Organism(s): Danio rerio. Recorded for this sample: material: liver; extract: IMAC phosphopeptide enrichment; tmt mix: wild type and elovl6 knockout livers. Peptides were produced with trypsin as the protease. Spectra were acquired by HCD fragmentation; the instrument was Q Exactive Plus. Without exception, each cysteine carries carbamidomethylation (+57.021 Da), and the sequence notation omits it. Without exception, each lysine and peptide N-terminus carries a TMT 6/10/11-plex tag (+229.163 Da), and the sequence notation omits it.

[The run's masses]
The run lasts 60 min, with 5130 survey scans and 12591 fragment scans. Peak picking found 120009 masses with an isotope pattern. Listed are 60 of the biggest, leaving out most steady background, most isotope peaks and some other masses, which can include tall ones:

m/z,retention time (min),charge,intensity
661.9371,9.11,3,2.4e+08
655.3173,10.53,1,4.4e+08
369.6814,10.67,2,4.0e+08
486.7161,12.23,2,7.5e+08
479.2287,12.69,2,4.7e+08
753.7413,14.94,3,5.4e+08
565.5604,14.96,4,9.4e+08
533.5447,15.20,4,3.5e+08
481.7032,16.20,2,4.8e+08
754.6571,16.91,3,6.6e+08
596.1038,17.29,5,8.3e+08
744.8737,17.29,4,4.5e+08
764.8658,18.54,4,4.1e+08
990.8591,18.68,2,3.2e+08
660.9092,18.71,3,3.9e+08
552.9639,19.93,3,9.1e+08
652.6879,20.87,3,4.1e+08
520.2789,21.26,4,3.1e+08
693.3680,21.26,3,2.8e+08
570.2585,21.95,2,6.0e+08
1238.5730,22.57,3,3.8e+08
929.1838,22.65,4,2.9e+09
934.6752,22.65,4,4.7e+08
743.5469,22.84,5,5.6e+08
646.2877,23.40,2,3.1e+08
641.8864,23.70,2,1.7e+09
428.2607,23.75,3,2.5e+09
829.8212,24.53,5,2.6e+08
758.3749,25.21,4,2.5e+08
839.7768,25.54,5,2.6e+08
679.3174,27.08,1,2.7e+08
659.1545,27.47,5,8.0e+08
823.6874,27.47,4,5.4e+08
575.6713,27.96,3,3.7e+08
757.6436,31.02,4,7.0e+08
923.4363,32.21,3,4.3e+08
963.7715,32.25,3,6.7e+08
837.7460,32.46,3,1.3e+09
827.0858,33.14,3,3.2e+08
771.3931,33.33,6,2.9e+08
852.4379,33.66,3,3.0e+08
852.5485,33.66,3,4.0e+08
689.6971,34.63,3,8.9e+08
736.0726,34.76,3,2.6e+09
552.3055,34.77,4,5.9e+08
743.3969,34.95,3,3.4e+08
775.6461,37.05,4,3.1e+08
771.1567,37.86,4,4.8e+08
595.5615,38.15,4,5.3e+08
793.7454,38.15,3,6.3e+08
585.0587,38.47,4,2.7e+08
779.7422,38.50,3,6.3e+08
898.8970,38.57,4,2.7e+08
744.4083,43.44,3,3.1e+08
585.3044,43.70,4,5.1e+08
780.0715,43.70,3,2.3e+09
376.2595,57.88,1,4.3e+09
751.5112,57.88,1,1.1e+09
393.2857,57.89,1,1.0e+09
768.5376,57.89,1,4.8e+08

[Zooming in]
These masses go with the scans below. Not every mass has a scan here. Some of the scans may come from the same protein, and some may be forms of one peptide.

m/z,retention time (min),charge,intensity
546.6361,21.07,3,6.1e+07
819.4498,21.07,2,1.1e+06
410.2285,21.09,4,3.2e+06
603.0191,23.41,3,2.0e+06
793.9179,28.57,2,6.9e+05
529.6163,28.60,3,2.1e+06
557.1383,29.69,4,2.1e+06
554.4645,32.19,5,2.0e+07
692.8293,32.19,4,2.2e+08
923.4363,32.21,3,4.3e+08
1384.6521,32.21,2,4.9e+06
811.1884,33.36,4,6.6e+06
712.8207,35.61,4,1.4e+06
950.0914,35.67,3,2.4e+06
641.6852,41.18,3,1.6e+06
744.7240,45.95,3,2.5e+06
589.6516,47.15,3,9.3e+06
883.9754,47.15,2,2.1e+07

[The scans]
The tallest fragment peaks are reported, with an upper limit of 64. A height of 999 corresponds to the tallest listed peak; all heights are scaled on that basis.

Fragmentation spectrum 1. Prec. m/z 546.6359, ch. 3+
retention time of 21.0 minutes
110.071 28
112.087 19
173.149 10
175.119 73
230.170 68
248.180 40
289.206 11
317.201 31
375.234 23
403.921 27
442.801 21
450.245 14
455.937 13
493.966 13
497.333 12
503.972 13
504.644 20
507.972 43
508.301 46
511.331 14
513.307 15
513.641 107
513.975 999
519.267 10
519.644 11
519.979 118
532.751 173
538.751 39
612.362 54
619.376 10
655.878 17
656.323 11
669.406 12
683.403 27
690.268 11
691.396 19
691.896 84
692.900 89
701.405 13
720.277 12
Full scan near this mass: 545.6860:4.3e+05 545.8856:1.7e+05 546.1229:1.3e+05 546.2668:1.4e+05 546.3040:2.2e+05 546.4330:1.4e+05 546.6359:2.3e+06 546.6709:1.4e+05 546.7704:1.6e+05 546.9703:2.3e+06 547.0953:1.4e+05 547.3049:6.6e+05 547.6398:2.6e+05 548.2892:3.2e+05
Peptide: SPLKHS[Phospho]FQR (0.99)
Source protein: Alpha-adducin (add1, A0A8M9PQG8)
Explained peaks:
- immonium H, 110.07
- immonium R-NH3, 112.09
- y1, 175.12
- cleaved tag, 230.17
- a1, 289.21
- b1, 317.20
- b4²⁺, 442.80
- y3, 450.25
- b5²⁺, 511.33
- parent-H3PO4³⁺, 513.98
- y4-H3PO4, 519.27
- y8-H3PO4²⁺, 612.36
- b7-H3PO4²⁺, 619.38
- y5-H3PO4, 656.32
- b8-H3PO4²⁺, 683.40

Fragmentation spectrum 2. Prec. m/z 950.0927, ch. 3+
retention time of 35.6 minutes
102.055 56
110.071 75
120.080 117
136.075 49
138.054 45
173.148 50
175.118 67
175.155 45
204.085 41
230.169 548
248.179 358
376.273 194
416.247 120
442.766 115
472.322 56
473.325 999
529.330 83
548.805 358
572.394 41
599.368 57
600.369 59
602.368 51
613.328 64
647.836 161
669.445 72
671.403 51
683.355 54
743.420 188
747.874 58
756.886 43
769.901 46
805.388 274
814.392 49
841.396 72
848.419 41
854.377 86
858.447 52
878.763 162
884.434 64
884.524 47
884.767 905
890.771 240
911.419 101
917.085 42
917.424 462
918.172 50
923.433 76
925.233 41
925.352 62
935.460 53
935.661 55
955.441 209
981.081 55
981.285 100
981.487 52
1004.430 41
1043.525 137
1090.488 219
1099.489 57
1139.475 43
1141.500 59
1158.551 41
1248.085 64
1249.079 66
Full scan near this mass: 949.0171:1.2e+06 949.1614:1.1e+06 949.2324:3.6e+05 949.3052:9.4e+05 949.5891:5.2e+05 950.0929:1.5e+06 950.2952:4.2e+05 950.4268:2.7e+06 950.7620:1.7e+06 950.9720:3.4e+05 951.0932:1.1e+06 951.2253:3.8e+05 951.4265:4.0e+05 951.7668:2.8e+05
Peptide: WLAAGRPDES[Phospho]AEDGQDGSGS[Phospho]PK (0.95)
Source protein: Alpha-adducin (add1, A0A8M9PQG8)
Explained peaks:
- immonium E, 102.06
- cleaved tag, 230.17
- y1, 376.27
- b1, 416.25
- b6²⁺, 442.77
- y2, 473.33
- b2, 529.33
- b8²⁺, 548.81
- y4-H3PO4, 599.37
- b3, 600.37
- b9²⁺, 613.33
- b10-H3PO4²⁺, 647.84
- b4, 671.40
- b11-H3PO4²⁺, 683.36
- y6-H3PO4, 743.42
- b12-H3PO4²⁺, 747.87
- b13-H3PO4²⁺, 805.39
- y6, 841.40
- b13²⁺, 854.38
- y7-H3PO4, 858.45
- b6, 884.52
- parent-H3PO4³⁺, 917.42
- b16-H3PO4²⁺, 955.44
- b16²⁺, 1004.43
- y9-H3PO4, 1043.53
- b20-H3PO4²⁺, 1139.48
- y9, 1141.50
- y10-H3PO4, 1158.55

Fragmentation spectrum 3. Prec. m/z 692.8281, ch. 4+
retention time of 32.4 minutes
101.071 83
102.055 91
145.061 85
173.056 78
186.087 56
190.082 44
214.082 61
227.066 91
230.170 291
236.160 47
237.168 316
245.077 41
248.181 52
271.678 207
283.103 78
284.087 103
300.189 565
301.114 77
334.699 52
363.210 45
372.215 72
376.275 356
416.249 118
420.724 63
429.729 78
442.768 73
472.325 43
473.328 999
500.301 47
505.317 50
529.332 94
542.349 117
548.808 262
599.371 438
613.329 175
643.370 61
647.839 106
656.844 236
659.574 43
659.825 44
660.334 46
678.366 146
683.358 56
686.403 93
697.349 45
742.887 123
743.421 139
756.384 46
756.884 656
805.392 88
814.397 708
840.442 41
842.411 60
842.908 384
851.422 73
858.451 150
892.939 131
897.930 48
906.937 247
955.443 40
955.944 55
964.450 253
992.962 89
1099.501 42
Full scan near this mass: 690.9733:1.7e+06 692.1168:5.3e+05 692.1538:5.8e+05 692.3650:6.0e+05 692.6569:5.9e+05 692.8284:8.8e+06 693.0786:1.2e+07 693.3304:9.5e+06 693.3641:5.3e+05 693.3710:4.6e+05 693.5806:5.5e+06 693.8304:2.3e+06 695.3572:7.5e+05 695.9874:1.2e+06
Against scan 2, the neutral mass is about 79.97 Da lighter. Recurring here: scan 2's b1, b2, b6²⁺, b8²⁺, b9²⁺, y1 and y2. Shifted by that mass, divided by the ion's charge: that scan's b13²⁺ to 814.40, b16²⁺ to 964.45.
Peptide: WLAAGRPDESAEDGQDGSGS[Phospho]PK (0.99)
Source protein: Alpha-adducin (add1, A0A8M9PQG8)
Explained peaks:
- immonium Q, 101.07
- immonium E, 102.06
- internal-GS, 145.06
- internal-DG, 173.06
- internal-GQ, 186.09
- internal-DE-H2O, 227.07
- cleaved tag, 230.17
- y2²⁺, 237.17
- internal-DE, 245.08
- y3-H3PO4²⁺, 271.68
- y4-H3PO4²⁺, 300.19
- internal-DGQ, 301.11
- y6-H3PO4²⁺, 372.22
- y1, 376.28
- b1, 416.25
- y7-H3PO4²⁺, 429.73
- b6²⁺, 442.77
- y2, 473.33
- b2, 529.33
- y3-H3PO4, 542.35
- b8²⁺, 548.81
- y4-H3PO4, 599.37
- b9²⁺, 613.33
- b10-H2O²⁺, 647.84
- b10²⁺, 656.84
- b11-H2O²⁺, 683.36
- y5-H3PO4, 686.40
- y4, 697.35
- y6-H3PO4, 743.42
- b12²⁺, 756.88
- b13-H2O²⁺, 805.39
- b13²⁺, 814.40
- b14²⁺, 842.91
- y7-H3PO4, 858.45
- b15-H2O²⁺, 897.93
- b15²⁺, 906.94
- b16-H2O²⁺, 955.44
- b16-NH3²⁺, 955.94
- b16²⁺, 964.45
- b17²⁺, 992.96
- b20-H3PO4²⁺, 1099.50

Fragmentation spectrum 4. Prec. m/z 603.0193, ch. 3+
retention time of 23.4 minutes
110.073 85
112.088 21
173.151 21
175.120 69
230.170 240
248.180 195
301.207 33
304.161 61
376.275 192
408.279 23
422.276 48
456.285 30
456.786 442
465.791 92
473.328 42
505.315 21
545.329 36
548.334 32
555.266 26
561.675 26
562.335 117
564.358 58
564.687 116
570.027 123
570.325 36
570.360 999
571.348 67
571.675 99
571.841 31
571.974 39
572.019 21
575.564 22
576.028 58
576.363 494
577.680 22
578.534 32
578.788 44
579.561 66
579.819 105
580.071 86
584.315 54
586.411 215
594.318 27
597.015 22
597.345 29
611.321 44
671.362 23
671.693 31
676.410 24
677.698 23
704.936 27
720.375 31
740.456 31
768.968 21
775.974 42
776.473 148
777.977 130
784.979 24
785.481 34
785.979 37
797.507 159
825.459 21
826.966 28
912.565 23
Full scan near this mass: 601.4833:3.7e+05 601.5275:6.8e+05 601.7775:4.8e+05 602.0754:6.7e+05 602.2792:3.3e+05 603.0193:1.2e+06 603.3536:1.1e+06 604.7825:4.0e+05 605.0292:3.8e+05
Peptide: AGQKS[Phospho]PNPIK (0.99)
Source protein: 5-oxoprolinase (oplah, E7F6Z6)
Explained peaks:
- cleaved tag, 230.17
- b1, 301.21
- y1, 376.28
- b4²⁺, 422.28
- b5-H3PO4²⁺, 456.79
- b6-H3PO4²⁺, 505.32
- b7-H3PO4²⁺, 562.34
- parent-H3PO4³⁺, 570.36
- y3, 586.41
- parent-H2O³⁺, 597.02
- parent-NH3³⁺, 597.35
- b7²⁺, 611.32
- y9-H3PO4²⁺, 704.94
- y5, 797.51
- b5-H3PO4, 912.57

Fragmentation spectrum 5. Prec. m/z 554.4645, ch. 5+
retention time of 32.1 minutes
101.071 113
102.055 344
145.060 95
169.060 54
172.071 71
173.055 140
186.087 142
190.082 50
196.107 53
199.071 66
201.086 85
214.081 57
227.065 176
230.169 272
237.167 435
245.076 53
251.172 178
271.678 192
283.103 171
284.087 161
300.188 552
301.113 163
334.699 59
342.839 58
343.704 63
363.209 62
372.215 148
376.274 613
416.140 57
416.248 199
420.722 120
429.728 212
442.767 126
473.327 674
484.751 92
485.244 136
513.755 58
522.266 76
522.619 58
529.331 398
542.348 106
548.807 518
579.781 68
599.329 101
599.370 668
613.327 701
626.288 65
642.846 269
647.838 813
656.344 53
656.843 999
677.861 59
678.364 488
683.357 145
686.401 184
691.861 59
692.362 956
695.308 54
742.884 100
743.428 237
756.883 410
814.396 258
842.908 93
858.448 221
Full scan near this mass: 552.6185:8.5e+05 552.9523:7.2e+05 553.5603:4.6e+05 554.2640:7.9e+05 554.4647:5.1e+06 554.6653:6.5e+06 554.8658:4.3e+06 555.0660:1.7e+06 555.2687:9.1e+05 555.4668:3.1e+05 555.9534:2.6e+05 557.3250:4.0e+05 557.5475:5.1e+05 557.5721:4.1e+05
The same neutral mass as scan 3, at another charge and at about the same time. The peaks in common include scan 3's b9²⁺, b10²⁺, b12²⁺, b13²⁺, b14²⁺, y1, y2 and y2²⁺.
Peptide: WLAAGRPDESAEDGQDGSGS[Phospho]PK (0.99)
Source protein: Alpha-adducin (add1, A0A8M9PQG8)
Explained peaks:
- immonium Q, 101.07
- immonium E, 102.06
- internal-GS, 145.06
- internal-DG, 173.06
- internal-GQ, 186.09
- internal-AE, 201.09
- internal-DE-H2O, 227.07
- cleaved tag, 230.17
- y2²⁺, 237.17
- internal-DE, 245.08
- y3-H3PO4²⁺, 271.68
- y4-H3PO4²⁺, 300.19
- internal-DGQ, 301.11
- y5-H3PO4²⁺, 343.70
- y6-H3PO4²⁺, 372.22
- y1, 376.27
- internal-DGQD, 416.14
- b1, 416.25
- y7-H3PO4²⁺, 429.73
- b6²⁺, 442.77
- y2, 473.33
- y9-H3PO4²⁺, 522.27
- b2, 529.33
- y3-H3PO4, 542.35
- b8²⁺, 548.81
- y10-H3PO4²⁺, 579.78
- y4-H3PO4, 599.37
- b9²⁺, 613.33
- b10-H2O²⁺, 647.84
- b10²⁺, 656.84
- b11-H2O²⁺, 683.36
- y5-H3PO4, 686.40
- b11²⁺, 692.36
- y6-H3PO4, 743.43
- b12²⁺, 756.88
- b13²⁺, 814.40
- b14²⁺, 842.91
- y7-H3PO4, 858.45

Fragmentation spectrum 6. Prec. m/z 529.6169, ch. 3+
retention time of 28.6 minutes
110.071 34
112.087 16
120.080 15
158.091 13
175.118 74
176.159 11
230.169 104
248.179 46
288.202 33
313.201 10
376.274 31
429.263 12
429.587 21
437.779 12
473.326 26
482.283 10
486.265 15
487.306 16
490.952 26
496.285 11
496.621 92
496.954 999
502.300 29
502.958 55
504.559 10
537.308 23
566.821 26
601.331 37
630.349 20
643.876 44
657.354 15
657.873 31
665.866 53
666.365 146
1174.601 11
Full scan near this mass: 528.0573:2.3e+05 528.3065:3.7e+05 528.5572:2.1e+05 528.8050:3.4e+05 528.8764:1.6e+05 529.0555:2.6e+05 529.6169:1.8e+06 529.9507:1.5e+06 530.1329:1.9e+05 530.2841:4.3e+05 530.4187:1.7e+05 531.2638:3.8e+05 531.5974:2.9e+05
Peptide: WTKEES[Phospho]LR (0.95)
Source protein: Alpha-adducin (add1, A0A8M9PQG8)
Explained peaks:
- immonium R-NH3, 112.09
- y1-NH3, 158.09
- y1, 175.12
- cleaved tag, 230.17
- y2, 288.20
- b3-NH3²⁺, 429.26
- b3²⁺, 437.78
- y4-H3PO4, 486.27
- internal-KE, 487.31
- parent-H3PO4³⁺, 496.95
- b4²⁺, 502.30
- y7-H3PO4²⁺, 537.31
- b5²⁺, 566.82
- b6-H3PO4²⁺, 601.33
- b7-H3PO4²⁺, 657.87

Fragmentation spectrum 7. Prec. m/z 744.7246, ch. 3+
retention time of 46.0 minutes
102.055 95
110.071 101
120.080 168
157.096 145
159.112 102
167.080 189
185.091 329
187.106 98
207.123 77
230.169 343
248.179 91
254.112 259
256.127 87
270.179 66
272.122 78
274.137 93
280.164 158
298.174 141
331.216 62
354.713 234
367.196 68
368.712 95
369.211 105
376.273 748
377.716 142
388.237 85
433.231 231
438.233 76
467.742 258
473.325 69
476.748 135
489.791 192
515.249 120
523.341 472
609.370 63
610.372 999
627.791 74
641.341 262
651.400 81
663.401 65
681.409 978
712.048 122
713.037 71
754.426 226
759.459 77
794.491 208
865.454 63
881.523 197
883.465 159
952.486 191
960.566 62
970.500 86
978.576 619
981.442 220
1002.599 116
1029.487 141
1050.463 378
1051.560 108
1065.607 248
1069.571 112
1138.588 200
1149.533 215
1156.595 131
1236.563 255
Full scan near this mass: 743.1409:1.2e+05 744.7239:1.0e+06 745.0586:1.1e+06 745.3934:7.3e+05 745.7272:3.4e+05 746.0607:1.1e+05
Peptide: TGPSS[Phospho]LESVSPSIASFK (0.50); or TGPS[Phospho]SLESVSPSIASFK (0.45)
Source protein: Protein tyrosine phosphatase, non-receptor type 23, b (ptpn23b, A0A2R8QCR7)
Explained peaks under the best match:
- immonium E, 102.06
- immonium F, 120.08
- internal-PS-CO, 157.10
- internal-SV-CO, 159.11
- internal-PS-H2O, 167.08
- internal-PS, 185.09
- internal-SV, 187.11
- cleaved tag, 230.17
- internal-SPS-H2O, 254.11
- internal-SVS-H2O, 256.13
- internal-SPS, 272.12
- internal-SVS, 274.14
- internal-PSI-H2O, 280.16
- internal-PSI, 298.17
- b1, 331.22
- internal-PSIA, 369.21
- y1, 376.27
- b2, 388.24
- y7²⁺, 489.79
- y2, 523.34
- y3, 610.37
- b5-H3PO4, 641.34
- y4-H2O, 663.40
- y4, 681.41
- b6-H3PO4, 754.43
- y5, 794.49
- y6, 881.52
- b7-H3PO4, 883.47
- y7-H2O, 960.57
- b8-H3PO4, 970.50
- y7, 978.58
- b7, 981.44
- b8-H2O, 1050.46
- y8, 1065.61
- b9-H3PO4, 1069.57
- b9-H2O, 1149.53
- b10-H3PO4, 1156.60
- b10-H2O, 1236.56

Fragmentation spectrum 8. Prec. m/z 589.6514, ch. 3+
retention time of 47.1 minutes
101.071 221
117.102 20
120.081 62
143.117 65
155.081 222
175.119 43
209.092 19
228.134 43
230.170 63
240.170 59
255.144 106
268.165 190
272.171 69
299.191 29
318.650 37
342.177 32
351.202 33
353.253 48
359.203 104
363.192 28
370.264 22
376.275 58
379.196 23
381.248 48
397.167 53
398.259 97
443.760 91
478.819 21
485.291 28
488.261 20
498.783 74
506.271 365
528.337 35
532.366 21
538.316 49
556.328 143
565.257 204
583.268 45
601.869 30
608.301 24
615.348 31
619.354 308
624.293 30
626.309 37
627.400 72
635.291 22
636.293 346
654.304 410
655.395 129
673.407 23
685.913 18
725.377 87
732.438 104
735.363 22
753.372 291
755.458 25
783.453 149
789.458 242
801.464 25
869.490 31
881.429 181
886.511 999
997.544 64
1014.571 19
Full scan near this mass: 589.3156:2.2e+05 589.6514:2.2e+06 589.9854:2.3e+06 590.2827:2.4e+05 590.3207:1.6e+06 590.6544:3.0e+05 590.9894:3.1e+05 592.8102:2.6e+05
Peptide: S[Phospho]VSAVQPGLLFSPR (0.99)
Source protein: Nuclear pore complex protein Nup133 (nup133, F1QNV4)
Explained peaks:
- immonium Q, 101.07
- immonium F, 120.08
- internal-PG, 155.08
- y1, 175.12
- internal-VQ, 228.13
- cleaved tag, 230.17
- y2-NH3, 255.14
- internal-PGL, 268.17
- y2, 272.17
- y3-NH3, 342.18
- y3, 359.20
- internal-PGLL, 381.25
- b1, 397.17
- b2-H3PO4, 398.26
- y8²⁺, 443.76
- b3-H3PO4, 485.29
- y4-H2O, 488.26
- y9-H2O²⁺, 498.78
- y4, 506.27
- b4-H3PO4, 556.33
- b3-H2O, 565.26
- b3, 583.27
- internal-PGLLFS, 615.35
- y5, 619.35
- a4, 626.31
- b4-H2O, 636.29
- b4, 654.30
- b5-H3PO4, 655.40
- a5, 725.38
- y6, 732.44
- b5-H2O, 735.36
- b5, 753.37
- b6-H3PO4, 783.45
- y7, 789.46
- y8-NH3, 869.49
- b6, 881.43
- y8, 886.51
- y9-NH3, 997.54
- y9, 1014.57

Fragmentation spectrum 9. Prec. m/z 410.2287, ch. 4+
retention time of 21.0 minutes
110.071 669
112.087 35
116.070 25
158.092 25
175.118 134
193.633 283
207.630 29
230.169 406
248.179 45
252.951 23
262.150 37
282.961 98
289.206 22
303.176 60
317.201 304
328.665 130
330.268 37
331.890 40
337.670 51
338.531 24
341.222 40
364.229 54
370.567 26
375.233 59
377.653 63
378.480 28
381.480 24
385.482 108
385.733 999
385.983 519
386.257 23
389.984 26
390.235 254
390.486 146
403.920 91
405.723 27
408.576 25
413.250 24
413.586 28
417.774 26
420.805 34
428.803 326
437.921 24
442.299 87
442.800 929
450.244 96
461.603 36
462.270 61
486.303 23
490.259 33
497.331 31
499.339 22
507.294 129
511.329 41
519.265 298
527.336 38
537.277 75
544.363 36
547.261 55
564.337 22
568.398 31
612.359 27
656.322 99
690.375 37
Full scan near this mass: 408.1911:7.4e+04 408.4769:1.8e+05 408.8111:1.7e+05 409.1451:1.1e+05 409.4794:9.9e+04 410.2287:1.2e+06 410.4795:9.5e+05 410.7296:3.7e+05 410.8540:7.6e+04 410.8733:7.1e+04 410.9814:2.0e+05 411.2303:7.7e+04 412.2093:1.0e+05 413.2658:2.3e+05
Same neutral mass as scan 1, at another charge and at about the same time. Recurring here: scan 1's b1, b4²⁺, b5²⁺, y1 and y3.
Peptide: SPLKHS[Phospho]FQR (0.99)
Source protein: Alpha-adducin (add1, A0A8M9PQG8)
Explained peaks:
- immonium H, 110.07
- immonium R-NH3, 112.09
- y1-NH3, 158.09
- y1, 175.12
- cleaved tag, 230.17
- a1, 289.21
- y2, 303.18
- b1, 317.20
- y5-H3PO4²⁺, 328.67
- b5³⁺, 341.22
- y5²⁺, 377.65
- parent-H3PO4⁴⁺, 385.73
- parent-H3PO4⁴⁺ 13C, 385.98
- a2, 386.26
- parent-H2O⁴⁺, 405.72
- b4²⁺, 442.80
- y3, 450.24
- a3, 499.34
- y6-H3PO4²⁺, 507.29
- b5²⁺, 511.33
- y4-H3PO4, 519.27
- b3, 527.34
- internal-PLK, 568.40
- y8-H3PO4²⁺, 612.36
- y5-H3PO4, 656.32

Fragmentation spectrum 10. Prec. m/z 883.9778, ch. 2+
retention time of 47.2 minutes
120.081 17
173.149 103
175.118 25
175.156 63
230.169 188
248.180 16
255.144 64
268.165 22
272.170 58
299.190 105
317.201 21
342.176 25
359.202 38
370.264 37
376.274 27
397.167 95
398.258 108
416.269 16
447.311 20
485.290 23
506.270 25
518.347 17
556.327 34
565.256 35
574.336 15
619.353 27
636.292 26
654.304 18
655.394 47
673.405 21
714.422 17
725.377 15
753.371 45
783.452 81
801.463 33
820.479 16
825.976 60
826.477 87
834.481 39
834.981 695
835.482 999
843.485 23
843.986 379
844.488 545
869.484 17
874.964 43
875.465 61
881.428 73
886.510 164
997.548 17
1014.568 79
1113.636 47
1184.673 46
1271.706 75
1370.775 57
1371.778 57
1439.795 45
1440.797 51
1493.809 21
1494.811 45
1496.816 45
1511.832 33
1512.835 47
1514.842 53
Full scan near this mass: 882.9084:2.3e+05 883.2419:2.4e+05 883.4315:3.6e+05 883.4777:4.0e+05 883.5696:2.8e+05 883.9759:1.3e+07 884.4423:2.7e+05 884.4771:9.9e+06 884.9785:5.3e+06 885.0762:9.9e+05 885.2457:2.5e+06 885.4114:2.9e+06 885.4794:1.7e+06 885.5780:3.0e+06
Same neutral mass as scan 8, in a different charge state and at about the same time. The peaks in common include that scan's b6, y1, y2, y3, y4, y5, y8 and y9.
Peptide: S[Phospho]VSAVQPGLLFSPR (0.99)
Source protein: Nuclear pore complex protein Nup133 (nup133, F1QNV4)
Explained peaks:
- immonium F, 120.08
- y1, 175.12
- cleaved tag, 230.17
- y2-NH3, 255.14
- internal-PGL, 268.17
- y2, 272.17
- y3-NH3, 342.18
- y3, 359.20
- b1, 397.17
- b2-H3PO4, 398.26
- b3-H3PO4, 485.29
- y4, 506.27
- b4-H3PO4, 556.33
- b3-H2O, 565.26
- y5, 619.35
- b4-H2O, 636.29
- b4, 654.30
- b5-H3PO4, 655.39
- y6-H2O, 714.42
- a5, 725.38
- b5, 753.37
- b6-H3PO4, 783.45
- parent-H3PO4²⁺, 834.98
- parent-H3PO4²⁺ 13C, 835.48
- y8-NH3, 869.48
- parent-H2O²⁺, 874.96
- parent-NH3²⁺, 875.47
- b6, 881.43
- y8, 886.51
- y9-NH3, 997.55
- y9, 1014.57
- y10, 1113.64
- y11, 1184.67
- y12, 1271.71
- y13, 1370.78
- y13 13C, 1371.78

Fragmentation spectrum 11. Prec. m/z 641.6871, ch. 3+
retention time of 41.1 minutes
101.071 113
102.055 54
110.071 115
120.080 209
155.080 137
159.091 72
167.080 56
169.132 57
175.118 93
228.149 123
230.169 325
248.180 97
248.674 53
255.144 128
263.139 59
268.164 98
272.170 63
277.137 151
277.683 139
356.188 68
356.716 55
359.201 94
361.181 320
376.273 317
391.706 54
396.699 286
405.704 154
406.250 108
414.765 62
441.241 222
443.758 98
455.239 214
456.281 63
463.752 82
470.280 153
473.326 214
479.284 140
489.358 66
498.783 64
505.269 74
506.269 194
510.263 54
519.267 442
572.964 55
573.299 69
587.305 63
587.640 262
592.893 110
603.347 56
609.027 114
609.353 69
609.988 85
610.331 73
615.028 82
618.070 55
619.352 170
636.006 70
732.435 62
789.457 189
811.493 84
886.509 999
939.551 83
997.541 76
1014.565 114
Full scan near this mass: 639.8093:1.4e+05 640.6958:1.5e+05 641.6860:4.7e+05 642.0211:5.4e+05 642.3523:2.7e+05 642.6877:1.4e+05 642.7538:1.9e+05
Relative to scan 10, this peptide measures about 156.10 Da heavier. The peaks in common include that scan's y1, y2, y3, y4, y5, y8 and y9.
Peptide: RS[Phospho]VSAVQPGLLFSPR (0.99)
Source protein: Nuclear pore complex protein Nup133 (nup133, F1QNV4)
Explained peaks:
- immonium Q, 101.07
- immonium F, 120.08
- internal-PG, 155.08
- y1, 175.12
- b2-H3PO4²⁺, 228.15
- cleaved tag, 230.17
- y2-NH3, 255.14
- internal-PGL, 268.16
- y2, 272.17
- b2²⁺, 277.14
- b3-H3PO4²⁺, 277.68
- b5-H3PO4²⁺, 356.72
- y3, 359.20
- b4-H2O²⁺, 361.18
- b5-H2O²⁺, 396.70
- b5²⁺, 405.70
- b6-H3PO4²⁺, 406.25
- y8²⁺, 443.76
- b6²⁺, 455.24
- b7-H3PO4²⁺, 470.28
- y9-H2O²⁺, 498.78
- y4, 506.27
- b7-H2O²⁺, 510.26
- b7²⁺, 519.27
- parent-H3PO4³⁺, 609.03
- y5, 619.35
- parent-NH3³⁺, 636.01
- y6, 732.44
- y7, 789.46
- b6-H3PO4, 811.49
- y8, 886.51
- b7-H3PO4, 939.55
- y9-NH3, 997.54
- y9, 1014.57

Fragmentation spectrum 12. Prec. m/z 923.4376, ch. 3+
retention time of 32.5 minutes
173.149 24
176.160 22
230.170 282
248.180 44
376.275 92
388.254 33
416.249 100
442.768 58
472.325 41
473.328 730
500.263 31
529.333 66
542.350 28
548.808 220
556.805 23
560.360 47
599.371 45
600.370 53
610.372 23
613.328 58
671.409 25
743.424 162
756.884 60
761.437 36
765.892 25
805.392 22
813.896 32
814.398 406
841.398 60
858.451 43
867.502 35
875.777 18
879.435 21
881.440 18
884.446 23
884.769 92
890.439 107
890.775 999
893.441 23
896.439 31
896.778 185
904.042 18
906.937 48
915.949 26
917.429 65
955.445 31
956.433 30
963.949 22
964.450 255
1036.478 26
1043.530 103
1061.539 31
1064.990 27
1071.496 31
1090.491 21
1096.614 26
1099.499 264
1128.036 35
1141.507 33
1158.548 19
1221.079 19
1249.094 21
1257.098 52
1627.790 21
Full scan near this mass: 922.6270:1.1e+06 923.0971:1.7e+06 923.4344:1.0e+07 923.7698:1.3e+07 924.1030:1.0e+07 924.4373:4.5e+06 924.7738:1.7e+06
The same neutral mass as scan 5, at another charge and at about the same time. Shared peaks include that scan's b2, b6²⁺, b8²⁺, b9²⁺, b12²⁺, b13²⁺, y1 and y2.
Peptide: WLAAGRPDESAEDGQDGSGS[Phospho]PK (0.95)
Source protein: Alpha-adducin (add1, A0A8M9PQG8)
Explained peaks:
- cleaved tag, 230.17
- y1, 376.28
- a1, 388.25
- b1, 416.25
- b6²⁺, 442.77
- y2, 473.33
- b2, 529.33
- y3-H3PO4, 542.35
- b8²⁺, 548.81
- y4-H3PO4, 599.37
- b3, 600.37
- b9²⁺, 613.33
- b4, 671.41
- y6-H3PO4, 743.42
- b12²⁺, 756.88
- b13-H2O²⁺, 805.39
- b13²⁺, 814.40
- y6, 841.40
- y7-H3PO4, 858.45
- b6-NH3, 867.50
- parent-H3PO4³⁺, 890.78
- b15²⁺, 906.94
- parent-H2O³⁺, 917.43
- b16-H2O²⁺, 955.45
- y7, 956.43
- b16²⁺, 964.45
- b18²⁺, 1036.48
- y9-H3PO4, 1043.53
- b19²⁺, 1064.99
- y20-H3PO4²⁺, 1071.50
- b8, 1096.61
- b20-H3PO4²⁺, 1099.50
- y21-H3PO4²⁺, 1128.04
- y9, 1141.51
- y10-H3PO4, 1158.55
- b13, 1627.79

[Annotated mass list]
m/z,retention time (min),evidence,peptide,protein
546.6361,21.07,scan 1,SPLKHS[Phospho]FQR,add1
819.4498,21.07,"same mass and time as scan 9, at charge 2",SPLKHS[Phospho]FQR,add1
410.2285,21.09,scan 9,SPLKHS[Phospho]FQR,add1
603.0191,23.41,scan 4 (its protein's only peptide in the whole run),AGQKS[Phospho]PNPIK,oplah (rests on one peptide)
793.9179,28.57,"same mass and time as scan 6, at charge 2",WTKEES[Phospho]LR,add1
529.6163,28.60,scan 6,WTKEES[Phospho]LR,add1
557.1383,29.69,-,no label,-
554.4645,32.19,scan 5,WLAAGRPDESAEDGQDGSGS[Phospho]PK,add1
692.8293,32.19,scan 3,WLAAGRPDESAEDGQDGSGS[Phospho]PK,add1
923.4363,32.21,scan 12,WLAAGRPDESAEDGQDGSGS[Phospho]PK,add1
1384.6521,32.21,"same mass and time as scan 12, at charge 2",WLAAGRPDESAEDGQDGSGS[Phospho]PK,add1
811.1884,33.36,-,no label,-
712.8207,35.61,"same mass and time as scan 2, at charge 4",WLAAGRPDES[Phospho]AEDGQDGSGS[Phospho]PK,add1
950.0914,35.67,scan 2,WLAAGRPDES[Phospho]AEDGQDGSGS[Phospho]PK,add1
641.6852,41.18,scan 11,RS[Phospho]VSAVQPGLLFSPR,nup133
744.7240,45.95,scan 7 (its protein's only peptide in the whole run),TGPSS[Phospho]LESVSPSIASFK (site uncertain),ptpn23b (rests on one peptide)
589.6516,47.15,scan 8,S[Phospho]VSAVQPGLLFSPR,nup133
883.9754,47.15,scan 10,S[Phospho]VSAVQPGLLFSPR,nup133

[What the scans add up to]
- Scans 1, 2, 3, 5, 6, 9 and 12: 3 peptides of Alpha-adducin (add1, A0A8M9PQG8). These scans cover residues 430-438, 446-467 and 503-510 of its 848 residues.
- Scans 8, 10 and 11: 2 peptides of Nuclear pore complex protein Nup133 (nup133, F1QNV4). These scans cover residues 22-36 of its 1136 residues.